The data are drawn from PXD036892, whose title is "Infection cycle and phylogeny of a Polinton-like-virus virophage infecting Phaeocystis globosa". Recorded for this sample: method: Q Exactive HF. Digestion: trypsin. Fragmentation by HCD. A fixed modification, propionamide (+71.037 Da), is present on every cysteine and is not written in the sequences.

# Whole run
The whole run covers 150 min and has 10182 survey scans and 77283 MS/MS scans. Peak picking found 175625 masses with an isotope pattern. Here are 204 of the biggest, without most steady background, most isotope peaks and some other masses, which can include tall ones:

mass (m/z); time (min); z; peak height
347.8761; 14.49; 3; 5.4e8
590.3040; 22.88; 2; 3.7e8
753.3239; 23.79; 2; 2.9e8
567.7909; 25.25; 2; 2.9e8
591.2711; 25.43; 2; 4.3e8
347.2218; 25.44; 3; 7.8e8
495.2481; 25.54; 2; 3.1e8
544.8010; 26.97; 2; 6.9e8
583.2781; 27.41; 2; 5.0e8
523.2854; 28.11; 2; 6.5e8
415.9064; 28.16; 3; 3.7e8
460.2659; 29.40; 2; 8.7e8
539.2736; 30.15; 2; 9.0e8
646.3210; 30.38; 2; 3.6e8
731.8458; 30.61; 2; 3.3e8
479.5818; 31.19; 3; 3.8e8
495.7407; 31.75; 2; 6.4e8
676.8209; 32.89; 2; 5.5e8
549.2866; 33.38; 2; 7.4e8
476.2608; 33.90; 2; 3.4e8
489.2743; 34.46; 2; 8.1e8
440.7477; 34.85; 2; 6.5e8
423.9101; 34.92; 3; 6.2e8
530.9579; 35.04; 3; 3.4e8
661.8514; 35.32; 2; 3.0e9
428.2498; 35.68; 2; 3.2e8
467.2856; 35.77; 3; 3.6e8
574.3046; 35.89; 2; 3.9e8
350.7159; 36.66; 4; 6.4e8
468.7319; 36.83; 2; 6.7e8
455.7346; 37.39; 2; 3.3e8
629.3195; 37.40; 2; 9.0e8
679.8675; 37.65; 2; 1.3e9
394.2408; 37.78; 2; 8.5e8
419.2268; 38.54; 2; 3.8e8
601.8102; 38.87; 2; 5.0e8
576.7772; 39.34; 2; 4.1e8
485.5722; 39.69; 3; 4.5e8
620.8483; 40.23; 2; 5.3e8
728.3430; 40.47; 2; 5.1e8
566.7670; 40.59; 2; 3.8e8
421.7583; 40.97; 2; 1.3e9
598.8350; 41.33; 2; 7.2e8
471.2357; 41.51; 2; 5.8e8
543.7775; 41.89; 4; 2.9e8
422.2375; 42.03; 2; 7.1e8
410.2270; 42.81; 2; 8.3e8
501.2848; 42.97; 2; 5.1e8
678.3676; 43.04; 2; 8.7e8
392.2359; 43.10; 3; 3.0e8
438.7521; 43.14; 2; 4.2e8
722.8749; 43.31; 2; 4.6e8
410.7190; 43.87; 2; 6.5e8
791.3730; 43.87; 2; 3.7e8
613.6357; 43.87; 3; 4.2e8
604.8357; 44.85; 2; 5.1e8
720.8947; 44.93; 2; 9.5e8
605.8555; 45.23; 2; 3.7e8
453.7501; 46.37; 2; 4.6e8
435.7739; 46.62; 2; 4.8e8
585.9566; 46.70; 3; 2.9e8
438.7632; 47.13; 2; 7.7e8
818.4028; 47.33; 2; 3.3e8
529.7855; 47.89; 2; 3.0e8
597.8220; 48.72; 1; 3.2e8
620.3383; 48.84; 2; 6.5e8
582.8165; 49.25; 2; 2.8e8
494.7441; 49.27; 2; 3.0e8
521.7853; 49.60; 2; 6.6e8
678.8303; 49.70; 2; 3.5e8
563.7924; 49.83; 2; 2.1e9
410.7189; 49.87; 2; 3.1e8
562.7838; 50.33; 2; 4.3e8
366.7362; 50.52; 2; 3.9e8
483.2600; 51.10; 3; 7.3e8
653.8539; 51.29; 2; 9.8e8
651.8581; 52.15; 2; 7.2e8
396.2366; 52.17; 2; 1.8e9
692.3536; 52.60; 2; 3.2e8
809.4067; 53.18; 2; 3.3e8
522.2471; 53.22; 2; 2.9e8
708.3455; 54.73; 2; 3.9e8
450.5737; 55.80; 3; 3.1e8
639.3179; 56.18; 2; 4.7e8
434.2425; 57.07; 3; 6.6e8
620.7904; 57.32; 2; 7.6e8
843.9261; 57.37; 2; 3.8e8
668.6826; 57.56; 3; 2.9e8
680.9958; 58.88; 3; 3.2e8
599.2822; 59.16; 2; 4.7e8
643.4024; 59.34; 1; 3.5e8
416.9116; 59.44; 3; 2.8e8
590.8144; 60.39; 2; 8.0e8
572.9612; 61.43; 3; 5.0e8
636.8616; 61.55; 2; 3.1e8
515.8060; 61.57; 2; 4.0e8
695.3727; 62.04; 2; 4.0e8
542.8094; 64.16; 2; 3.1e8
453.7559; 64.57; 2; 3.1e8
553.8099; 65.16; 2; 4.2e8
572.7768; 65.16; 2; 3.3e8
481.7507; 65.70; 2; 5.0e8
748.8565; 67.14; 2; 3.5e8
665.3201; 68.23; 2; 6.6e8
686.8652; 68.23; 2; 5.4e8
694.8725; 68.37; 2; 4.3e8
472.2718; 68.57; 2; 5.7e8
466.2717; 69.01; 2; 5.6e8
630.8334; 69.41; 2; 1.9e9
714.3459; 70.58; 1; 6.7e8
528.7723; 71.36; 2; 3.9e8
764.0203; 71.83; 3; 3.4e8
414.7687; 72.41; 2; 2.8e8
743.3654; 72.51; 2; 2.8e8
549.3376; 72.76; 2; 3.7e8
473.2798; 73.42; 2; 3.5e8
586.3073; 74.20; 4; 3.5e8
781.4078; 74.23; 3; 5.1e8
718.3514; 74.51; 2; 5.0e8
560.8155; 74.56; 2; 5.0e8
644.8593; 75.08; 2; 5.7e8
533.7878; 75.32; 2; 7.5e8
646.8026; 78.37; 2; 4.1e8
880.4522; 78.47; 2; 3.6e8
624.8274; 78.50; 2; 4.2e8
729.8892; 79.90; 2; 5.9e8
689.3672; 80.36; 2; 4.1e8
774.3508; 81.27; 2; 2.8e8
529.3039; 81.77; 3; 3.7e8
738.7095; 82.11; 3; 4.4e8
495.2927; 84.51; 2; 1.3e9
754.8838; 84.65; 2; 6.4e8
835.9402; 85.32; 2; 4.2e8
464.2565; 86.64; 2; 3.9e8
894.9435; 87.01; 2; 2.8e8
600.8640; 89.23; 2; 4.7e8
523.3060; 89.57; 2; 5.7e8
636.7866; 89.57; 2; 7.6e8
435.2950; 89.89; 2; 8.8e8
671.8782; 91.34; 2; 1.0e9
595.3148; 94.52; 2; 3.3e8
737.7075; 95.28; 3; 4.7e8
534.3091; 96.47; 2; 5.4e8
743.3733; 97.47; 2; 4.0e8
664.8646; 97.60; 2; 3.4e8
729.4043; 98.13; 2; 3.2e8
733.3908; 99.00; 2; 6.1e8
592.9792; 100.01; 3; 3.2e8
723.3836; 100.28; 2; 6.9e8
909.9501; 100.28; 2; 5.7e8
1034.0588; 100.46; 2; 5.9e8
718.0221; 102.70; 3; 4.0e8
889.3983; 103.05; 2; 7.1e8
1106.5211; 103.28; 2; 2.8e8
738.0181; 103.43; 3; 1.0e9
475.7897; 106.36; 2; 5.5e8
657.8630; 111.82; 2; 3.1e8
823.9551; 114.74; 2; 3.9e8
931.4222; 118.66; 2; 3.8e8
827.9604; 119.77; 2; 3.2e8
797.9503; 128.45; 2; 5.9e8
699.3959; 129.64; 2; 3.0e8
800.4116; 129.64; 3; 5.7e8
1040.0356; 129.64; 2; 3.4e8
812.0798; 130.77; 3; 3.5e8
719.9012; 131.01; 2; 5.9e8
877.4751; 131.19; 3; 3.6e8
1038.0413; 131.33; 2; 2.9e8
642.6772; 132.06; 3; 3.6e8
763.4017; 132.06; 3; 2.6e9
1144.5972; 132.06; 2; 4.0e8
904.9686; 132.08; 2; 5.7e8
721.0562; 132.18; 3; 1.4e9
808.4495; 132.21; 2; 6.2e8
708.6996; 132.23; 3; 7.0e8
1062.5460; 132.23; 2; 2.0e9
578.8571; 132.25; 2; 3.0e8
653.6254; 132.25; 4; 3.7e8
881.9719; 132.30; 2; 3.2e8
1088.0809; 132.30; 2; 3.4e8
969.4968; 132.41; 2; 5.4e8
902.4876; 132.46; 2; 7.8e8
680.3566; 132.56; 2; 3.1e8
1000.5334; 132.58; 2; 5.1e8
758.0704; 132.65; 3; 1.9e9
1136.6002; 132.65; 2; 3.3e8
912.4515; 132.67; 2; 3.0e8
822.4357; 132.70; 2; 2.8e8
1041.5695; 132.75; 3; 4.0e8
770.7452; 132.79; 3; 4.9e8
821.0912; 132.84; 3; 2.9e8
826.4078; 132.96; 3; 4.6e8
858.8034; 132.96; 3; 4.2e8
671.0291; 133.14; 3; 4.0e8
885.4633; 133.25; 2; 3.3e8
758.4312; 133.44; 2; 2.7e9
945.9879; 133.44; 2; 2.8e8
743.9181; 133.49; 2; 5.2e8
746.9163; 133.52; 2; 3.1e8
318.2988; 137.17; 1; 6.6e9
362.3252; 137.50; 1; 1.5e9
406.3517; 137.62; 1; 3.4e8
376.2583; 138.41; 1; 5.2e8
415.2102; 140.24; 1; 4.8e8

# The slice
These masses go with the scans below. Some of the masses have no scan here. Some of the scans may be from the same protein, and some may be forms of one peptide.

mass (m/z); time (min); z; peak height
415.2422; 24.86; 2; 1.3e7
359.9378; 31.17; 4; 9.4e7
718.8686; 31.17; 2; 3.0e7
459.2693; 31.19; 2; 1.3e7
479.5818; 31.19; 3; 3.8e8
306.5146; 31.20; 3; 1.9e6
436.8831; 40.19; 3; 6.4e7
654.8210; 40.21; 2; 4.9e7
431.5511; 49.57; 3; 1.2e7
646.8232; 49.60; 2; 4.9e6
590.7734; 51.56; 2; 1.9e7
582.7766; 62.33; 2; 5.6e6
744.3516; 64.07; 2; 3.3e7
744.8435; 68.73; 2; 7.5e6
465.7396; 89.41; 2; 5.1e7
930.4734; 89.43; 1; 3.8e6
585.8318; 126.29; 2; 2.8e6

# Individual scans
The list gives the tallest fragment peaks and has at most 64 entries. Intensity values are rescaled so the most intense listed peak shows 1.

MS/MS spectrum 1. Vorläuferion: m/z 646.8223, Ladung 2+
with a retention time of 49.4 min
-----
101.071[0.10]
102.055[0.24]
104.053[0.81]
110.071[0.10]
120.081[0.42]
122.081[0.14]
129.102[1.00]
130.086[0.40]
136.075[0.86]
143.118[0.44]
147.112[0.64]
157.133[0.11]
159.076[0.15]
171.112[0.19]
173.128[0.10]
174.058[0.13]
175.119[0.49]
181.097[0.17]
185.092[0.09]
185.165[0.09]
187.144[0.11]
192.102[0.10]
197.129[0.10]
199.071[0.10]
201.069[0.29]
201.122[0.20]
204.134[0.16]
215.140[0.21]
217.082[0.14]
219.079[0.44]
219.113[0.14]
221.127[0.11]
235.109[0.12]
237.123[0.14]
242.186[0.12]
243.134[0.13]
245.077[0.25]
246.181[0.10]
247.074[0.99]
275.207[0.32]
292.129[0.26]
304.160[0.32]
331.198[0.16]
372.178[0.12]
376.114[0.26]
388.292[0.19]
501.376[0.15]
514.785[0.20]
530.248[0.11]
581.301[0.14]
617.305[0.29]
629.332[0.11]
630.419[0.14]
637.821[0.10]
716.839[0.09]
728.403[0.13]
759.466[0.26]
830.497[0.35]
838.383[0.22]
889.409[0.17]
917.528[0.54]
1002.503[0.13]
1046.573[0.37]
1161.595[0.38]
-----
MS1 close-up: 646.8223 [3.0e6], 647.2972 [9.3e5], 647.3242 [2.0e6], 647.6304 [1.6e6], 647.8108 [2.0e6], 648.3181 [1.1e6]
Fragment assignments:
147.11  y1 +K
275.21  y2 +K
388.29  y3 +L
501.38  y4 +L
630.42  y5 +E
759.47  y6 +E
830.50  y7 +A
917.53  y8 +S
1046.57  y9 +E
1161.60  y10 +D
581.30  y10++
247.07  b2 +MD
376.11  b3 +E
129.10  y1-H2O
130.09  y1-NH3
514.79  y9-H2O++
219.08  a2
637.82  p-H2O++
159.08  internal SA
199.07  internal ES-H2O
215.14  internal EL-CO
217.08  internal ES
242.19  internal LK
243.13  internal EL
245.08  internal DE
372.18  internal EEL
102.06  imm E
104.05  imm M
Candidates: {"MDESAEELLKK": "99%"}

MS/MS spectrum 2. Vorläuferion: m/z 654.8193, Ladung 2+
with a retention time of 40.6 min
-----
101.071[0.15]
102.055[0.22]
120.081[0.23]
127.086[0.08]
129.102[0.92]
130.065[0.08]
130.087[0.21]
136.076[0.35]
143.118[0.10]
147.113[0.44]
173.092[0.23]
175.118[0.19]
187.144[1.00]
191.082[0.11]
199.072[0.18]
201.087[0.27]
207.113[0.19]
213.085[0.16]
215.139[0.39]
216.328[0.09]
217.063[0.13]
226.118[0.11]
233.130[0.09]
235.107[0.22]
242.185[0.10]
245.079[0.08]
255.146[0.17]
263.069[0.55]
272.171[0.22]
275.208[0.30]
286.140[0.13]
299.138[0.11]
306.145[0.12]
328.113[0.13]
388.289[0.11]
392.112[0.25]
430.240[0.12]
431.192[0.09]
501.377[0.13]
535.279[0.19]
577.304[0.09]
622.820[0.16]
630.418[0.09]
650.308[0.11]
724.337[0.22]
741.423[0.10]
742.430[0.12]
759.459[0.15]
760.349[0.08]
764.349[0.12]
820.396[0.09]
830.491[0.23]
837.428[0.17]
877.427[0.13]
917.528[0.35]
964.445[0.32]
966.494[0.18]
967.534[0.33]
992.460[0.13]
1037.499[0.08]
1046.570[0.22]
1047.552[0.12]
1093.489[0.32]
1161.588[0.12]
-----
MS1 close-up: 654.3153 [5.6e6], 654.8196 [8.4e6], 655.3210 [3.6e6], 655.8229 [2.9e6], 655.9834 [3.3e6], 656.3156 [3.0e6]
Relative to scan 1, this peptide measures about 15.99 Da heavier. The peaks in common include scan 1's y3, y4, y5, y6, y7, y8, y9 and y10. Moved by the same mass: scan 1's b2 to 263.07, b3 to 392.11.
Fragment assignments:
147.11  y1 +K
275.21  y2 +K
388.29  y3 +L
501.38  y4 +L
630.42  y5 +E
759.46  y6 +E
830.49  y7 +A
917.53  y8 +S
1046.57  y9 +E
1161.59  y10 +D
263.07  b2 +M(ox)D
392.11  b3 +E
129.10  y1-H2O
130.09  y1-NH3
742.43  y6-NH3
199.07  b2-CH4SO
328.11  b3-CH4SO
622.82  p-CH4SO++
102.06  imm E
Candidates: {"M(ox)DESAEELLKK": "99%"}

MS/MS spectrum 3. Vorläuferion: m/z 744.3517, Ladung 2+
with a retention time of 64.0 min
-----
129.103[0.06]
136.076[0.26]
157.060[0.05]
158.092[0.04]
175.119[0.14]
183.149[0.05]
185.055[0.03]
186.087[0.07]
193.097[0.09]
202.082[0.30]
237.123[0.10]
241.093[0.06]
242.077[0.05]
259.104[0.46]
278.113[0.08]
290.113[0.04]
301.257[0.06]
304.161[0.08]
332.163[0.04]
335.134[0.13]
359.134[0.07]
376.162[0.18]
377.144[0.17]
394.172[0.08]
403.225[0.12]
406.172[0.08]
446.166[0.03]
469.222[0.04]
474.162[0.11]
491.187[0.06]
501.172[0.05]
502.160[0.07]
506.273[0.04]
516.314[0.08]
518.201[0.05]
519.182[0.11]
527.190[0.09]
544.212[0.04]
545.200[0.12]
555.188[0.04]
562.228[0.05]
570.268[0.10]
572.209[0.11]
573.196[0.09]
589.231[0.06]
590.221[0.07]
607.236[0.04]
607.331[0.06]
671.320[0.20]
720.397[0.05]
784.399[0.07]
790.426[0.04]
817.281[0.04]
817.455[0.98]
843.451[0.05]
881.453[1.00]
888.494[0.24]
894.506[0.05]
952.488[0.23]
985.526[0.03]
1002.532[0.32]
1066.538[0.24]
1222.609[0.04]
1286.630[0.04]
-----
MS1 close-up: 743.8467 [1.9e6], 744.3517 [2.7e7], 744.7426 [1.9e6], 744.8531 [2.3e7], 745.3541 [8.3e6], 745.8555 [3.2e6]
Fragment assignments:
175.12  y1 +R
469.22  y3 +FM(ox)
570.27  y4 +T
671.32  y5 +T
784.40  y6 +I
881.45  y7 +P
952.49  y8 +A
1066.54  y9 +N
1286.63  y11 +GY
202.08  b2 +SN
259.10  b3 +G
607.24  b6 +YNA
158.09  y1-NH3
506.27  y4-CH4SO
817.46  y7-CH4SO
888.49  y8-CH4SO
1002.53  y9-CH4SO
185.06  b2-NH3
241.09  b3-H2O
242.08  b3-NH3
518.20  b5-H2O
519.18  b5-NH3
589.23  b6-H2O
590.22  b6-NH3
186.09  internal NA
278.11  internal YN
335.13  internal NGY
406.17  internal GYNA
136.08  imm Y
Candidates: {"SNGYNAPITTFM(ox)R": "99%"}

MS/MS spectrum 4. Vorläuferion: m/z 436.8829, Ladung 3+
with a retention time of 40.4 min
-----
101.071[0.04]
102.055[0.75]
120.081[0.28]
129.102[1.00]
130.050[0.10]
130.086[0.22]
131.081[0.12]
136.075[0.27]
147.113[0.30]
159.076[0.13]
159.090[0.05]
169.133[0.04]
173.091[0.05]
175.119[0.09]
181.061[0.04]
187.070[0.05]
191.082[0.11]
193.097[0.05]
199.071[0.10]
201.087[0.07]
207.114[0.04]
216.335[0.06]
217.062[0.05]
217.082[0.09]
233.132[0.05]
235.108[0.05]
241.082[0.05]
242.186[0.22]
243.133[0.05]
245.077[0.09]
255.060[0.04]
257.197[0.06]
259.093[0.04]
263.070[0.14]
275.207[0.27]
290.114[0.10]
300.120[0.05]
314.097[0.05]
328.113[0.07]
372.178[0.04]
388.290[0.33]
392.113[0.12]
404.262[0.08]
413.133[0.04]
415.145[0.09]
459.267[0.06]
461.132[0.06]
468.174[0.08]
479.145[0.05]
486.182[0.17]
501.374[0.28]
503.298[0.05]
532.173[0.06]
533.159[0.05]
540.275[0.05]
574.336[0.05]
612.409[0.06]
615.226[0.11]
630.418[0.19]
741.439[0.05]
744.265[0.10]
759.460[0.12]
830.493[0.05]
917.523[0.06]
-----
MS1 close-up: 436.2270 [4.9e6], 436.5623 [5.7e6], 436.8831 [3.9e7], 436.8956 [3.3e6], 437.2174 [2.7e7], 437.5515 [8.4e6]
Same neutral mass as scan 2, at another charge and at about the same time. Recurring here: that scan's y1, y2, y3, y4, y5, y6, y7 and y8.
Fragment assignments:
147.11  y1 +K
275.21  y2 +K
388.29  y3 +L
501.37  y4 +L
630.42  y5 +E
759.46  y6 +E
830.49  y7 +A
917.52  y8 +S
459.27  y8++
263.07  b2 +M(ox)D
392.11  b3 +E
479.15  b4 +S
129.10  y1-H2O
130.09  y1-NH3
257.20  y2-H2O
612.41  y5-H2O
741.44  y6-H2O
199.07  b2-CH4SO
328.11  b3-CH4SO
415.15  b4-CH4SO
461.13  b4-H2O
486.18  b5-CH4SO
532.17  b5-H2O
615.23  b6-CH4SO
744.27  b7-CH4SO
372.18  internal EEL
102.06  imm E
Candidates: {"M(ox)DESAEELLKK": "99%"}

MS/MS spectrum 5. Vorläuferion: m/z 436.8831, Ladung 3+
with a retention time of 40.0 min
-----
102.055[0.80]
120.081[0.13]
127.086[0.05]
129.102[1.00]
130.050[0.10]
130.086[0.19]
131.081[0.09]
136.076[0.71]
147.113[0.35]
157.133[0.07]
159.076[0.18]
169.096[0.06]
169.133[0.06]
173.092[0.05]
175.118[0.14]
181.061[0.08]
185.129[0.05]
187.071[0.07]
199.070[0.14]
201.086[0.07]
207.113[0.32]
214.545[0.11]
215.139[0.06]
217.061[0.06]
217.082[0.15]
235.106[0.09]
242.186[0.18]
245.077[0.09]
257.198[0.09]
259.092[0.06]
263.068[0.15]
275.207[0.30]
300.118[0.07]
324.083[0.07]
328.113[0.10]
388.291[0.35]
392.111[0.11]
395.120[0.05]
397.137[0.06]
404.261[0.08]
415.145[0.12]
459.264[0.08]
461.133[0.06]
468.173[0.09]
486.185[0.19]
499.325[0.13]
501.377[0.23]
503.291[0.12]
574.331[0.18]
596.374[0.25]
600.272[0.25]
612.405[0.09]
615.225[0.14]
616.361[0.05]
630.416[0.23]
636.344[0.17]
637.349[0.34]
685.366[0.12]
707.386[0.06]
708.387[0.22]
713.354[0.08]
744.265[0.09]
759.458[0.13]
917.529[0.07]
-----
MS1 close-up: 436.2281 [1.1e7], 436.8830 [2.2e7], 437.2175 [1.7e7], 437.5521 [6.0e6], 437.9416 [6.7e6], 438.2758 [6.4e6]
The same precursor as scan 4 and at about the same time. Shared peaks include scan 4's y1, y2, y3, y4, y5, y6, y8 and y8++.
Fragment assignments:
147.11  y1 +K
275.21  y2 +K
388.29  y3 +L
501.38  y4 +L
630.42  y5 +E
759.46  y6 +E
917.53  y8 +SA
459.26  y8++
263.07  b2 +M(ox)D
392.11  b3 +E
129.10  y1-H2O
130.09  y1-NH3
257.20  y2-H2O
612.41  y5-H2O
199.07  b2-CH4SO
328.11  b3-CH4SO
415.15  b4-CH4SO
461.13  b4-H2O
486.19  b5-CH4SO
615.23  b6-CH4SO
744.27  b7-CH4SO
102.06  imm E
Candidates: {"M(ox)DESAEELLKK": "99%"}

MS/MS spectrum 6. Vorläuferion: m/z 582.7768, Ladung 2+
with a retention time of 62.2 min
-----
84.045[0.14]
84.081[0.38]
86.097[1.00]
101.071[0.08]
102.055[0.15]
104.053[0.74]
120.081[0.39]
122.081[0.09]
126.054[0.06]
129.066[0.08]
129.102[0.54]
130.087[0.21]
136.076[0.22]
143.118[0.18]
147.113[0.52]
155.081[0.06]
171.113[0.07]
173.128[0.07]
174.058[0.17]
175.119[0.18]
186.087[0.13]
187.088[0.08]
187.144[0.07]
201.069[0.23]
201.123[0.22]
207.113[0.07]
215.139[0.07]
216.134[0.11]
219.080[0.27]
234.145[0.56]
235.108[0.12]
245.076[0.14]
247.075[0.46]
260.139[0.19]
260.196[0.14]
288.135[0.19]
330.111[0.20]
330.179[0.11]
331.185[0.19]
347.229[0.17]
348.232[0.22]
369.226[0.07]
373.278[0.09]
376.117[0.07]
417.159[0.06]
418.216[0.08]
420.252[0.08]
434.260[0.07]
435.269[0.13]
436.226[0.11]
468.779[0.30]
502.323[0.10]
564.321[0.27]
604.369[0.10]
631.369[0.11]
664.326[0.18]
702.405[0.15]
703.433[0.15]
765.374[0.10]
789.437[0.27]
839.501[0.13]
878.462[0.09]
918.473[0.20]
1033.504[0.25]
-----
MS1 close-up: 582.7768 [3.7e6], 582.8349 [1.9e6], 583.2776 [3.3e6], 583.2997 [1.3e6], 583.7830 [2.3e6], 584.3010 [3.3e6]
Against scan 1, the neutral mass is about 128.09 Da lighter. Recurring here: that scan's b2, b3 and y1. Moved by the same mass: that scan's y3 to 260.20 (y2 here), y4 to 373.28 (y3 here), y5 to 502.32 (y4 here), y6 to 631.37 (y5 here), y7 to 702.41 (y6 here).
Fragment assignments:
147.11  y1 +K
260.20  y2 +L
373.28  y3 +L
502.32  y4 +E
631.37  y5 +E
702.41  y6 +A
789.44  y7 +S
918.47  y8 +E
1033.50  y9 +D
247.08  b2 +MD
376.12  b3 +E
129.10  y1-H2O
130.09  y1-NH3
219.08  a2
417.16  internal ESAE
84.05  imm E-H2O
84.08  imm K-NH3
86.10  imm L/I
102.06  imm E
104.05  imm M
Candidates: {"MDESAEELLK": "99%"}

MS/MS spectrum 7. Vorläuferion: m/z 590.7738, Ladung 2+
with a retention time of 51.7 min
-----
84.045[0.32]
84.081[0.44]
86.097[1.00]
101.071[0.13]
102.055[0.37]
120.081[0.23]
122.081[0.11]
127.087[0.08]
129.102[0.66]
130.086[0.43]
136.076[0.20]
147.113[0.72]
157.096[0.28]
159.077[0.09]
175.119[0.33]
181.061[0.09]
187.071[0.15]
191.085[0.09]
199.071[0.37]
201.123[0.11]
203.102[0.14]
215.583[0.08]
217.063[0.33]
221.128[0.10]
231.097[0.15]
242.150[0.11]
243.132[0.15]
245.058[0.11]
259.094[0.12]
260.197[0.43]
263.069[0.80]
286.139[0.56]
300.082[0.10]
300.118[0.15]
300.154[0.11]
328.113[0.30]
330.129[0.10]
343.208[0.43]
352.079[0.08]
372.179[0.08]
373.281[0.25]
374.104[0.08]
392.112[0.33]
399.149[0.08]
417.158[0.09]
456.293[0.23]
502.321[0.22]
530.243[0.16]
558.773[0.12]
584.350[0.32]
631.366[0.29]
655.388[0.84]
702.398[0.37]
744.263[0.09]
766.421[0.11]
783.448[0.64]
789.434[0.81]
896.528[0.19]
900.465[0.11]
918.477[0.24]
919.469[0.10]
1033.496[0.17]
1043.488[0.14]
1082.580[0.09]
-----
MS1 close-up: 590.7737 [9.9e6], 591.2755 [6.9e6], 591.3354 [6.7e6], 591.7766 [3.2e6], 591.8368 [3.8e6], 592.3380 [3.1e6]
Against scan 6, the neutral mass is about 15.99 Da heavier. The peaks in common include scan 6's y2, y3, y4, y5, y6, y7, y8 and y9. Shifted by that mass: that scan's b2 to 263.07, b3 to 392.11.
Fragment assignments:
147.11  y1 +K
260.20  y2 +L
373.28  y3 +L
502.32  y4 +E
631.37  y5 +E
702.40  y6 +A
789.43  y7 +S
918.48  y8 +E
1033.50  y9 +D
263.07  b2 +M(ox)D
392.11  b3 +E
129.10  y1-H2O
130.09  y1-NH3
900.47  y8-H2O
199.07  b2-CH4SO
245.06  b2-H2O
328.11  b3-CH4SO
374.10  b3-H2O
744.26  b7-CH4SO
558.77  p-CH4SO++
330.13  internal AEE
417.16  internal ESAE
84.05  imm E-H2O
84.08  imm K-NH3
86.10  imm L/I
102.06  imm E
Candidates: {"M(ox)DESAEELLK": "99%"}

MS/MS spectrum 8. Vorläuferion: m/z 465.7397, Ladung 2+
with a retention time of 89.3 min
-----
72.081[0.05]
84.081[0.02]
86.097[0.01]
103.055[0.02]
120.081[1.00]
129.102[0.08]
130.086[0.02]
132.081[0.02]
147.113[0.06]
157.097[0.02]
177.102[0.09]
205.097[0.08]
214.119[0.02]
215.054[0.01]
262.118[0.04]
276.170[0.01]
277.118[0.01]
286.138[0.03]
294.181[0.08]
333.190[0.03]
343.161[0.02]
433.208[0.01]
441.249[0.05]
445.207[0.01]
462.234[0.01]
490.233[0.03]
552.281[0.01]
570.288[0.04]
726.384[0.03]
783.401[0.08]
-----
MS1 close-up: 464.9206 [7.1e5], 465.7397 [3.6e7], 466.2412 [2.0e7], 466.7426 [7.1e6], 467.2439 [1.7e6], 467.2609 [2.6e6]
Fragment assignments:
147.11  y1 +K
294.18  y2 +F
441.25  y3 +F
570.29  y4 +E
726.38  y6 +GV
783.40  y7 +G
205.10  b2 +FG
262.12  b3 +G
490.23  b5 +VE
129.10  y1-H2O
130.09  y1-NH3
276.17  y2-H2O
552.28  y4-H2O
177.10  a2
462.23  a5
157.10  internal GV
214.12  internal GGV
277.12  internal EF
286.14  internal GVE
343.16  internal GGVE
433.21  internal GVEF
72.08  imm V
84.08  imm K-NH3
120.08  imm F
Candidates: {"FGGVEFFK": "99%"}

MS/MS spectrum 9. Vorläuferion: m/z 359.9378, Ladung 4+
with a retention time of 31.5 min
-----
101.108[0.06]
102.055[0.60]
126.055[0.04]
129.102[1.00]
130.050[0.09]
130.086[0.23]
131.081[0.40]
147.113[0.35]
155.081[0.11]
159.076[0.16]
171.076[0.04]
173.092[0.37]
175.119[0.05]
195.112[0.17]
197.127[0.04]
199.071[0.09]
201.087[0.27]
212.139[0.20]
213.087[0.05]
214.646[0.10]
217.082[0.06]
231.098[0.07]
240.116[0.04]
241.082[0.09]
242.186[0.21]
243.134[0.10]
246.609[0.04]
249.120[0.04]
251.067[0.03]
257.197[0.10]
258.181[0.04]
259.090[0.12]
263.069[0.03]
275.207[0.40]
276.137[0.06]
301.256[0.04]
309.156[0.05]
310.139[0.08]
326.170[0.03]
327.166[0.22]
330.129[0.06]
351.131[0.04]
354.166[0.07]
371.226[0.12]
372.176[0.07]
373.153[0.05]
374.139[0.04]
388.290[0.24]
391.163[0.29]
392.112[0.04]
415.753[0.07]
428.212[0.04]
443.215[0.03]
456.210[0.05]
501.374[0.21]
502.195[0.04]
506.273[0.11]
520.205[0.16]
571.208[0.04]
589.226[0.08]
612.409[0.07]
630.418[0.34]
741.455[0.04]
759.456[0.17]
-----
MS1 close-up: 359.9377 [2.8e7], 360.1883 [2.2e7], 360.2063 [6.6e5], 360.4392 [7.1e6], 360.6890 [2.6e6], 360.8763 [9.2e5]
Compared with scan 5, the neutral mass is about 128.09 Da heavier. Shared peaks include scan 5's y1, y2, y3, y4, y5 and y6. Moved by the same mass: scan 5's b2 to 391.16 (b3 here), b3 to 520.21 (b4 here).
Fragment assignments:
147.11  y1 +K
275.21  y2 +K
388.29  y3 +L
501.37  y4 +L
630.42  y5 +E
759.46  y6 +E
415.75  y7++ +A
276.14  b2 +KM(ox)
391.16  b3 +D
520.21  b4 +E
129.10  y1-H2O
130.09  y1-NH3
257.20  y2-H2O
258.18  y2-NH3
612.41  y5-H2O
741.46  y6-H2O
371.23  y6-H2O++
212.14  b2-CH4SO
327.17  b3-CH4SO
373.15  b3-H2O
374.14  b3-NH3
456.21  b4-CH4SO
502.20  b4-H2O
589.23  b5-H2O
101.11  a1
330.13  internal AEE
354.17  internal EEL-H2O
372.18  internal EEL
392.11  internal M(ox)DE
443.22  internal AEEL
102.06  imm E
Candidates: {"KM(ox)DESAEELLKK": "99%"}

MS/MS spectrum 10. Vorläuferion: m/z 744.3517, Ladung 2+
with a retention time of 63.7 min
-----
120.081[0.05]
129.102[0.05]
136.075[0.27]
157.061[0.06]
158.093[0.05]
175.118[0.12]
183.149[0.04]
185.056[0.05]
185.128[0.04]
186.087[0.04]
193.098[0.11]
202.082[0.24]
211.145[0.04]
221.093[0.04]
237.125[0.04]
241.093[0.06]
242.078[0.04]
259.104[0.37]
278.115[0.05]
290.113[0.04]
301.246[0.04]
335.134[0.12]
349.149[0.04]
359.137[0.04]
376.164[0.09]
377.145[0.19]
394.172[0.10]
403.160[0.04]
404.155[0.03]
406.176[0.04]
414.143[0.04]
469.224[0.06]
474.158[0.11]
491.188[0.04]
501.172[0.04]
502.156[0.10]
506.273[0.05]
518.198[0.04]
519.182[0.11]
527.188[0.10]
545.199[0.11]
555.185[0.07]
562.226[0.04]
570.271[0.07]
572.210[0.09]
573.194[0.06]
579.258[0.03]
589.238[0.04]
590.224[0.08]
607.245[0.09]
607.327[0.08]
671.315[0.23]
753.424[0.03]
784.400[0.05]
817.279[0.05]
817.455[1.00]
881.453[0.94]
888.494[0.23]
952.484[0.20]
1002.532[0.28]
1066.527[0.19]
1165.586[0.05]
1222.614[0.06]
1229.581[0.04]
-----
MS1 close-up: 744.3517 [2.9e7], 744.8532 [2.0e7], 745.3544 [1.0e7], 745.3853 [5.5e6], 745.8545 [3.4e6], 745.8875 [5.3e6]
Same precursor as scan 3 and at about the same time. Shared peaks include that scan's y1, y3, y4, y5, y6, y7, y8 and y9.
Fragment assignments:
175.12  y1 +R
469.22  y3 +FM(ox)
570.27  y4 +T
671.32  y5 +T
784.40  y6 +I
881.45  y7 +P
952.48  y8 +A
1066.53  y9 +N
1229.58  y10 +Y
202.08  b2 +SN
259.10  b3 +G
607.25  b6 +YNA
158.09  y1-NH3
506.27  y4-CH4SO
817.46  y7-CH4SO
888.49  y8-CH4SO
1002.53  y9-CH4SO
1222.61  y11-CH4SO
185.06  b2-NH3
241.09  b3-H2O
242.08  b3-NH3
404.16  b4-H2O
518.20  b5-H2O
519.18  b5-NH3
589.24  b6-H2O
590.22  b6-NH3
183.15  internal PI-CO
186.09  internal NA
193.10  internal GY-CO
211.15  internal PI
221.09  internal GY
278.12  internal YN
335.13  internal NGY
349.15  internal YNA
120.08  imm F
136.08  imm Y
Candidates: {"SNGYNAPITTFM(ox)R": "99%"}

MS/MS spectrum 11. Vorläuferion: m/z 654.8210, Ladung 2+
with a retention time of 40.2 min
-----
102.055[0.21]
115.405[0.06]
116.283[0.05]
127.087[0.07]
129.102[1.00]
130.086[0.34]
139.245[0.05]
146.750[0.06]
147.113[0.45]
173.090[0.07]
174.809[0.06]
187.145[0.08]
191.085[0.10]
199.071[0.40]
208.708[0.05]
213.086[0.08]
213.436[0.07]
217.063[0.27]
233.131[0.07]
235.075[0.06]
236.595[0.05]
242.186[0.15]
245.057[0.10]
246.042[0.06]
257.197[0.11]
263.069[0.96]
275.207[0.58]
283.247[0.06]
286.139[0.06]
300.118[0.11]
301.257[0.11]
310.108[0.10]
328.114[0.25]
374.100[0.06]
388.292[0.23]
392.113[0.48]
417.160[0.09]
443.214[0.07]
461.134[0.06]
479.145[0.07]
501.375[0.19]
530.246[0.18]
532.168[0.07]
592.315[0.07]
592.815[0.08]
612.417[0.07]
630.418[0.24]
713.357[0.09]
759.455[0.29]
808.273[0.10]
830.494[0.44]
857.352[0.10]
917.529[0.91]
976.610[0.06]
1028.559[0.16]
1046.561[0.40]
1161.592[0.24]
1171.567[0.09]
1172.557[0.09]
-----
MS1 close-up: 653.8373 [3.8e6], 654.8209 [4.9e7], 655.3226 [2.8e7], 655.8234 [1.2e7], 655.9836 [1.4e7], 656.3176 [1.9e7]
The same neutral mass as scan 5, in a different charge state and at about the same time. The peaks in common include scan 5's b3, y1, y2, y3, y4, y5, y6 and y8.
Fragment assignments:
147.11  y1 +K
275.21  y2 +K
388.29  y3 +L
501.38  y4 +L
630.42  y5 +E
759.46  y6 +E
830.49  y7 +A
917.53  y8 +S
1046.56  y9 +E
1161.59  y10 +D
263.07  b2 +M(ox)D
392.11  b3 +E
479.15  b4 +S
808.27  b7 +AEE
129.10  y1-H2O
130.09  y1-NH3
257.20  y2-H2O
612.42  y5-H2O
1028.56  y9-H2O
199.07  b2-CH4SO
245.06  b2-H2O
328.11  b3-CH4SO
374.10  b3-H2O
461.13  b4-H2O
532.17  b5-H2O
857.35  b8-CH4SO
235.08  a2
242.19  internal LK
417.16  internal ESAE
443.21  internal AEEL
102.06  imm E
Candidates: {"M(ox)DESAEELLKK": "99%"}

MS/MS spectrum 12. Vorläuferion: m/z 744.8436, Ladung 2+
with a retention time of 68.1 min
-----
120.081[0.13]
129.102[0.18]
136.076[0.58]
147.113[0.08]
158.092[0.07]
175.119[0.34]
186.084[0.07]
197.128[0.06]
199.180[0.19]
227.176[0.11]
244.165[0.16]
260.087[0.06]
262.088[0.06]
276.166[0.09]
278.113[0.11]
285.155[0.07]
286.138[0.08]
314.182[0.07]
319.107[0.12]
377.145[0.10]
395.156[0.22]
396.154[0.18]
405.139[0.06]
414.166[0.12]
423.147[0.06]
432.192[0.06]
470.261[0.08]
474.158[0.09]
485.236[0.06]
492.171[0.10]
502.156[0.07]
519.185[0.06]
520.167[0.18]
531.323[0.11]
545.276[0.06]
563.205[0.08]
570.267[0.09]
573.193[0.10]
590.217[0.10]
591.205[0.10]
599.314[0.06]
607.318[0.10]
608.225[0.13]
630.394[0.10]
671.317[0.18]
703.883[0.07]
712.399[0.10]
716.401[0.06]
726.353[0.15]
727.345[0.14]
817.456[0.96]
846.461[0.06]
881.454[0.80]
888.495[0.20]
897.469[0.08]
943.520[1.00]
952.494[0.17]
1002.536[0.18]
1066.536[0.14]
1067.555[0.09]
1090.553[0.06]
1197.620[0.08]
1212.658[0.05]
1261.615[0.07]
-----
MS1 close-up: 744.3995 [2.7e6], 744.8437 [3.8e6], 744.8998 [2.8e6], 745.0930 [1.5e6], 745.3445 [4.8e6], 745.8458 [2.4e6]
Against scan 3, this peptide measures about 0.98 Da heavier. The peaks in common include that scan's y1, y4, y5, y7, y8 and y9. Moved by the same mass: scan 3's b3 to 260.09, b6 to 608.23.
Fragment assignments:
175.12  y1 +R
570.27  y4 +TFM(ox)
671.32  y5 +T
881.45  y7 +PI
952.49  y8 +A
1066.54  y9 +N
260.09  b3 +SN(deam)G
423.15  b4 +Y
608.23  b6 +NA
158.09  y1-NH3
607.32  y5-CH4SO
817.46  y7-CH4SO
888.50  y8-CH4SO
1002.54  y9-CH4SO
405.14  b4-H2O
519.19  b5-H2O
520.17  b5-NH3
590.22  b6-H2O
591.21  b6-NH3
395.16  a4
120.08  imm F
136.08  imm Y
Candidates: {"SN(deam)GYNAPITTFM(ox)R": "98%"}

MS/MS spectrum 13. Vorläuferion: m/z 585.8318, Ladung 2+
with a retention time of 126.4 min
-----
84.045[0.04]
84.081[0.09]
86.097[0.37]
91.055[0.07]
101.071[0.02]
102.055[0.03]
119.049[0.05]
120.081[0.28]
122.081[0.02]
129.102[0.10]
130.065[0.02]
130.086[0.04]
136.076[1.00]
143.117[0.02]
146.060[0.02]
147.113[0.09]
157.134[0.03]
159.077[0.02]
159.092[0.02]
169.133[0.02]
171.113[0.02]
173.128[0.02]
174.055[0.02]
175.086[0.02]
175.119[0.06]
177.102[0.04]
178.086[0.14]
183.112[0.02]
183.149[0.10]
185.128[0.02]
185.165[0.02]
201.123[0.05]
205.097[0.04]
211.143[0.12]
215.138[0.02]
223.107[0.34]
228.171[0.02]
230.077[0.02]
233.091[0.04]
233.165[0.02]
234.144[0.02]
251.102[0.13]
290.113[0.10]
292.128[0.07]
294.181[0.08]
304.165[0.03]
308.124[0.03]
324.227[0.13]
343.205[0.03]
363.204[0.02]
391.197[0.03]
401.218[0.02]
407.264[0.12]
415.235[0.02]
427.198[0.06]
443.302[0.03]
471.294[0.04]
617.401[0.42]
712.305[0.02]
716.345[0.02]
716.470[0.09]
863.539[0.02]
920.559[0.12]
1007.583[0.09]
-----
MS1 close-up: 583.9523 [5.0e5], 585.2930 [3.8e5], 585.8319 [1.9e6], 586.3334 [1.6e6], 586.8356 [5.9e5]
Fragment assignments:
147.11  y1 +K
294.18  y2 +F
407.26  y3 +L
617.40  y5 +PI
716.47  y6 +V
863.54  y7 +F
920.56  y8 +G
1007.58  y9 +S
251.10  b2 +YS
308.12  b3 +G
129.10  y1-H2O
130.09  y1-NH3
233.09  b2-H2O
290.11  b3-H2O
223.11  a2
177.10  internal GF-CO
183.15  internal PI-CO
205.10  internal GF
211.14  internal PI
292.13  internal SGF
304.17  internal GFV
324.23  internal PIL
391.20  internal SGFV
401.22  internal GFVP
471.29  internal PILF
84.08  imm K-NH3
86.10  imm L/I
120.08  imm F
136.08  imm Y
Candidates: {"YSGFVPILFK": "99%"}

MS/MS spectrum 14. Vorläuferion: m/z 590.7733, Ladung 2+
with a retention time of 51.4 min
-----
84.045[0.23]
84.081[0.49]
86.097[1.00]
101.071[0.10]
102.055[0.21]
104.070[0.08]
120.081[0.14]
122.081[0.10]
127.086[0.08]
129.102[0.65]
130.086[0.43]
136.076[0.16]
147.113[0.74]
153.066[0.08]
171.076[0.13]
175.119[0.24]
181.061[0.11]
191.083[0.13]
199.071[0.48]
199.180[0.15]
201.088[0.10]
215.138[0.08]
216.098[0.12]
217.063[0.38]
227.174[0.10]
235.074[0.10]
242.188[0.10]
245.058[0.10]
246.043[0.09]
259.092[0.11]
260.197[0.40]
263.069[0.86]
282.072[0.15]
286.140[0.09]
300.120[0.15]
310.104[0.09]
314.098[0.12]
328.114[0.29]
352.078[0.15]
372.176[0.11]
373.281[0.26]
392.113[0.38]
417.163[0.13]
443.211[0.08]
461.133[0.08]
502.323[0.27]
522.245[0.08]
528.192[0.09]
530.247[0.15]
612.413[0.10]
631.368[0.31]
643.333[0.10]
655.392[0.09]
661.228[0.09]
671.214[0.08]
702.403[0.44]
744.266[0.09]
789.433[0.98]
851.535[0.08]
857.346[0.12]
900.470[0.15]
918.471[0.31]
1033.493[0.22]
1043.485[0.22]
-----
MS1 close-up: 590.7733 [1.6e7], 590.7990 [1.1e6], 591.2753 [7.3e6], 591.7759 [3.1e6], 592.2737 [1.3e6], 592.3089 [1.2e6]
Same precursor as scan 7 and at about the same time. Shared peaks include that scan's y1, y2, y3, y4, y5, y6, y7 and y8.
Fragment assignments:
147.11  y1 +K
260.20  y2 +L
373.28  y3 +L
502.32  y4 +E
631.37  y5 +E
702.40  y6 +A
789.43  y7 +S
918.47  y8 +E
263.07  b2 +M(ox)D
392.11  b3 +E
129.10  y1-H2O
130.09  y1-NH3
242.19  y2-H2O
900.47  y8-H2O
199.07  b2-CH4SO
245.06  b2-H2O
328.11  b3-CH4SO
461.13  b4-H2O
744.27  b7-CH4SO
857.35  b8-CH4SO
235.07  a2
199.18  internal LL-CO
201.09  internal AE
227.17  internal LL
259.09  internal EE
372.18  internal EEL
417.16  internal ESAE
443.21  internal AEEL
84.05  imm E-H2O
84.08  imm K-NH3
86.10  imm L/I
102.06  imm E
Candidates: {"M(ox)DESAEELLK": "99%"}

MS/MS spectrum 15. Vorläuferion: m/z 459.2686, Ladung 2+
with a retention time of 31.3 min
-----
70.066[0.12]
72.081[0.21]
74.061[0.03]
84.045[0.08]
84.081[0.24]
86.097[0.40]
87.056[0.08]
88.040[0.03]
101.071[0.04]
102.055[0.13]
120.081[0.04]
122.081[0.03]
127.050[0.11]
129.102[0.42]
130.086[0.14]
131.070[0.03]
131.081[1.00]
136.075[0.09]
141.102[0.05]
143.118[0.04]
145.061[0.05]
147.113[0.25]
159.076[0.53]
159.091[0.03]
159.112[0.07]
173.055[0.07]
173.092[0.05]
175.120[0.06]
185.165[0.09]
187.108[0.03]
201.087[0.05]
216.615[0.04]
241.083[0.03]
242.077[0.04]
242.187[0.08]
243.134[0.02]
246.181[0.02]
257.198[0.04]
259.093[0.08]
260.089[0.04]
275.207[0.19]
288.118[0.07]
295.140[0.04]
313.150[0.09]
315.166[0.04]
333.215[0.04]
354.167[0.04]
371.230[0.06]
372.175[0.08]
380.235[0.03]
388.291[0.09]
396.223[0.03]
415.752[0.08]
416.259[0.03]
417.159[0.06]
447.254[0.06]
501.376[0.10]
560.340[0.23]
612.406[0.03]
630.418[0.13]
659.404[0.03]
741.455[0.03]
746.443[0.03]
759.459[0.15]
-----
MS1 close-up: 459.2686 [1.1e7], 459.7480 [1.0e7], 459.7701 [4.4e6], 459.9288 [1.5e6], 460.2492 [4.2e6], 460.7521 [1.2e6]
Compared with scan 1, this peptide measures about 375.11 Da lighter. Shared peaks include scan 1's y1, y2, y3, y4, y5 and y6.
Fragment assignments:
147.11  y1 +K
275.21  y2 +K
388.29  y3 +L
501.38  y4 +L
630.42  y5 +E
759.46  y6 +E
380.24  y6++
415.75  y7++ +A
159.08  b2 +SA
288.12  b3 +E
417.16  b4 +E
129.10  y1-H2O
130.09  y1-NH3
257.20  y2-H2O
612.41  y5-H2O
741.46  y6-H2O
371.23  y6-H2O++
131.08  a2
173.09  internal AE-CO
201.09  internal AE
241.08  internal EE-H2O
242.19  internal LK
243.13  internal EL
259.09  internal EE
354.17  internal EEL-H2O
372.18  internal EEL
84.05  imm E-H2O
84.08  imm K-NH3
86.10  imm L/I
102.06  imm E
Candidates: {"SAEELLKK": "99%"}

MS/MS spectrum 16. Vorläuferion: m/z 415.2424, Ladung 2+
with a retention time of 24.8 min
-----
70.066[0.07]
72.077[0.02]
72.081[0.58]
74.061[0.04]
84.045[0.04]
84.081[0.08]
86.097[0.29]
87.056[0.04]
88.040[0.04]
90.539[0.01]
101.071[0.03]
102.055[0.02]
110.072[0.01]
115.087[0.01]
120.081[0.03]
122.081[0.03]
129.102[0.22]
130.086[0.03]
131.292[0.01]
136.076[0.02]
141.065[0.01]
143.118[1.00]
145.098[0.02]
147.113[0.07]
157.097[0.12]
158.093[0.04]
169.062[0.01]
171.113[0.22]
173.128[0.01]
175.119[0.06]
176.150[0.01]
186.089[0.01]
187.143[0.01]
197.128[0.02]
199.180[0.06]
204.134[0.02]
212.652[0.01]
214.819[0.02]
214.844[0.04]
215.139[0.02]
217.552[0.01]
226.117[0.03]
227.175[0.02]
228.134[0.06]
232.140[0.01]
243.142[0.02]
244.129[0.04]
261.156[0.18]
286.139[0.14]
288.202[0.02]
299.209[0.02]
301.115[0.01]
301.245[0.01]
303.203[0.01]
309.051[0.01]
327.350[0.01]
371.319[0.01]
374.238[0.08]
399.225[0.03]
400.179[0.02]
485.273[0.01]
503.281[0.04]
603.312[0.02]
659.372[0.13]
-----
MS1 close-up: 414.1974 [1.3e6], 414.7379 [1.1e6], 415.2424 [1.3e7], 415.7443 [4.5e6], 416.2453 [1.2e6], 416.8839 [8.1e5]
Fragment assignments:
147.11  y1 +K
261.16  y2 +N
374.24  y3 +I
503.28  y4 +E
659.37  y6 +GV
171.11  b2 +AV
228.13  b3 +G
129.10  y1-H2O
130.09  y1-NH3
244.13  y2-NH3
485.27  y4-H2O
243.14  y4-H2O++
143.12  a2
157.10  internal VG
286.14  internal GVE
399.23  internal GVEI
72.08  imm V
84.05  imm E-H2O
84.08  imm K-NH3
86.10  imm L/I
87.06  imm N
102.06  imm E
Candidates: {"AVGVEINK": "99%"}

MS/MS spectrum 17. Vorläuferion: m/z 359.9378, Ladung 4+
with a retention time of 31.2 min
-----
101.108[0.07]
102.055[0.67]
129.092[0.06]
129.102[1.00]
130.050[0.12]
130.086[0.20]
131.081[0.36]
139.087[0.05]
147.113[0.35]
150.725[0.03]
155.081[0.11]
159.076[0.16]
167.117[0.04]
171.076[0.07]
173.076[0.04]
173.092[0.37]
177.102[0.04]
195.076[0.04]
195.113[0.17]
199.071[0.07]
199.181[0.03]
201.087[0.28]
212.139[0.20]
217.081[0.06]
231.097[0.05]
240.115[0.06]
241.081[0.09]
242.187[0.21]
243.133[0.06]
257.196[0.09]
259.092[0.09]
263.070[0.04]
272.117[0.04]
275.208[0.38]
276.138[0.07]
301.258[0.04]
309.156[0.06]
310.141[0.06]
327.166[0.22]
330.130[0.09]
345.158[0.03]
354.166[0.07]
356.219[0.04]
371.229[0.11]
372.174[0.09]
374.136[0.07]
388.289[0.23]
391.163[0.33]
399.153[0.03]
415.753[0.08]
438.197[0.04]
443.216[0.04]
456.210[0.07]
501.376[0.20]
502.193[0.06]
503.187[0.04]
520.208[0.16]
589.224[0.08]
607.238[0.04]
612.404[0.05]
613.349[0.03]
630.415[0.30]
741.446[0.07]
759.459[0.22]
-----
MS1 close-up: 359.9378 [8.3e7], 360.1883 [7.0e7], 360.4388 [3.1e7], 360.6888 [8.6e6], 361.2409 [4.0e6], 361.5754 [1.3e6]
The same precursor as scan 9 and at about the same time. Shared peaks include scan 9's b4, y1, y2, y3, y4, y5, y6 and y7++.
Fragment assignments:
147.11  y1 +K
275.21  y2 +K
388.29  y3 +L
501.38  y4 +L
630.42  y5 +E
759.46  y6 +E
415.75  y7++ +A
276.14  b2 +KM(ox)
391.16  b3 +D
520.21  b4 +E
607.24  b5 +S
129.10  y1-H2O
130.09  y1-NH3
257.20  y2-H2O
612.40  y5-H2O
741.45  y6-H2O
371.23  y6-H2O++
212.14  b2-CH4SO
327.17  b3-CH4SO
374.14  b3-NH3
456.21  b4-CH4SO
502.19  b4-H2O
589.22  b5-H2O
101.11  a1
330.13  internal AEE
354.17  internal EEL-H2O
356.22  internal ELL
372.17  internal EEL
443.22  internal AEEL
102.06  imm E
Candidates: {"KM(ox)DESAEELLKK": "99%"}

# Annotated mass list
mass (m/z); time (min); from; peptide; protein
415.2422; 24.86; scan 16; AVGVEINK; 60S ribosomal protein L21 (A0A7S1HR87)
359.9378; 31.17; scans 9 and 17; KM(ox)DESAEELLKK; atpA
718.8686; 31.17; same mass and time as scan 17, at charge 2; KM(ox)DESAEELLKK; atpA
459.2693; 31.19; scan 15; SAEELLKK; atpA
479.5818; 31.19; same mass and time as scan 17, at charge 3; KM(ox)DESAEELLKK; atpA
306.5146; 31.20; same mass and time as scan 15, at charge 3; SAEELLKK; atpA
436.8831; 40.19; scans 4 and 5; M(ox)DESAEELLKK; atpA
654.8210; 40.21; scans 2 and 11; M(ox)DESAEELLKK; atpA
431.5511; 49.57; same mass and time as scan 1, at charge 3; MDESAEELLKK; atpA
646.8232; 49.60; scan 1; MDESAEELLKK; atpA
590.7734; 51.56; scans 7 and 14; M(ox)DESAEELLK; atpA
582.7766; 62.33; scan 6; MDESAEELLK; atpA
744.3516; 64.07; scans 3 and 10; SNGYNAPITTFM(ox)R; 60S ribosomal protein L21 (A0A7S1HR87)
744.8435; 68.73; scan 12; SN(deam)GYNAPITTFM(ox)R; 60S ribosomal protein L21 (A0A7S1HR87)
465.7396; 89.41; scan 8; FGGVEFFK; Mitochondrial phosphate carrier protein (A0A7S1N086)
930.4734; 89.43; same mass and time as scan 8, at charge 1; FGGVEFFK; Mitochondrial phosphate carrier protein (A0A7S1N086)
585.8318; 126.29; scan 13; YSGFVPILFK; Mitochondrial phosphate carrier protein (A0A7S1N086)

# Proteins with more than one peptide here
- Scans 1, 2, 4, 5, 6, 7, 9, 11, 14, 15 and 17: 4 peptides of ATP synthase subunit alpha, chloroplastic (atpA, R9ZVT0, Phaeocystis globosa). These scans cover residues 481-492 of its 501 residues.
- Scans 3, 10, 12 and 16: 2 peptides of 60S ribosomal protein L21 (PCOR1465_LOCUS1440, A0A7S1HR87, Phaeocystis cordata). These scans cover residues 37-49 and 88-95 of its 194 residues.
- Scans 8 and 13: 2 peptides of Mitochondrial phosphate carrier protein (PCOR1465_LOCUS1537, A0A7S1N086, Phaeocystis cordata). These scans cover residues 107-114 and 187-196 of its 329 residues.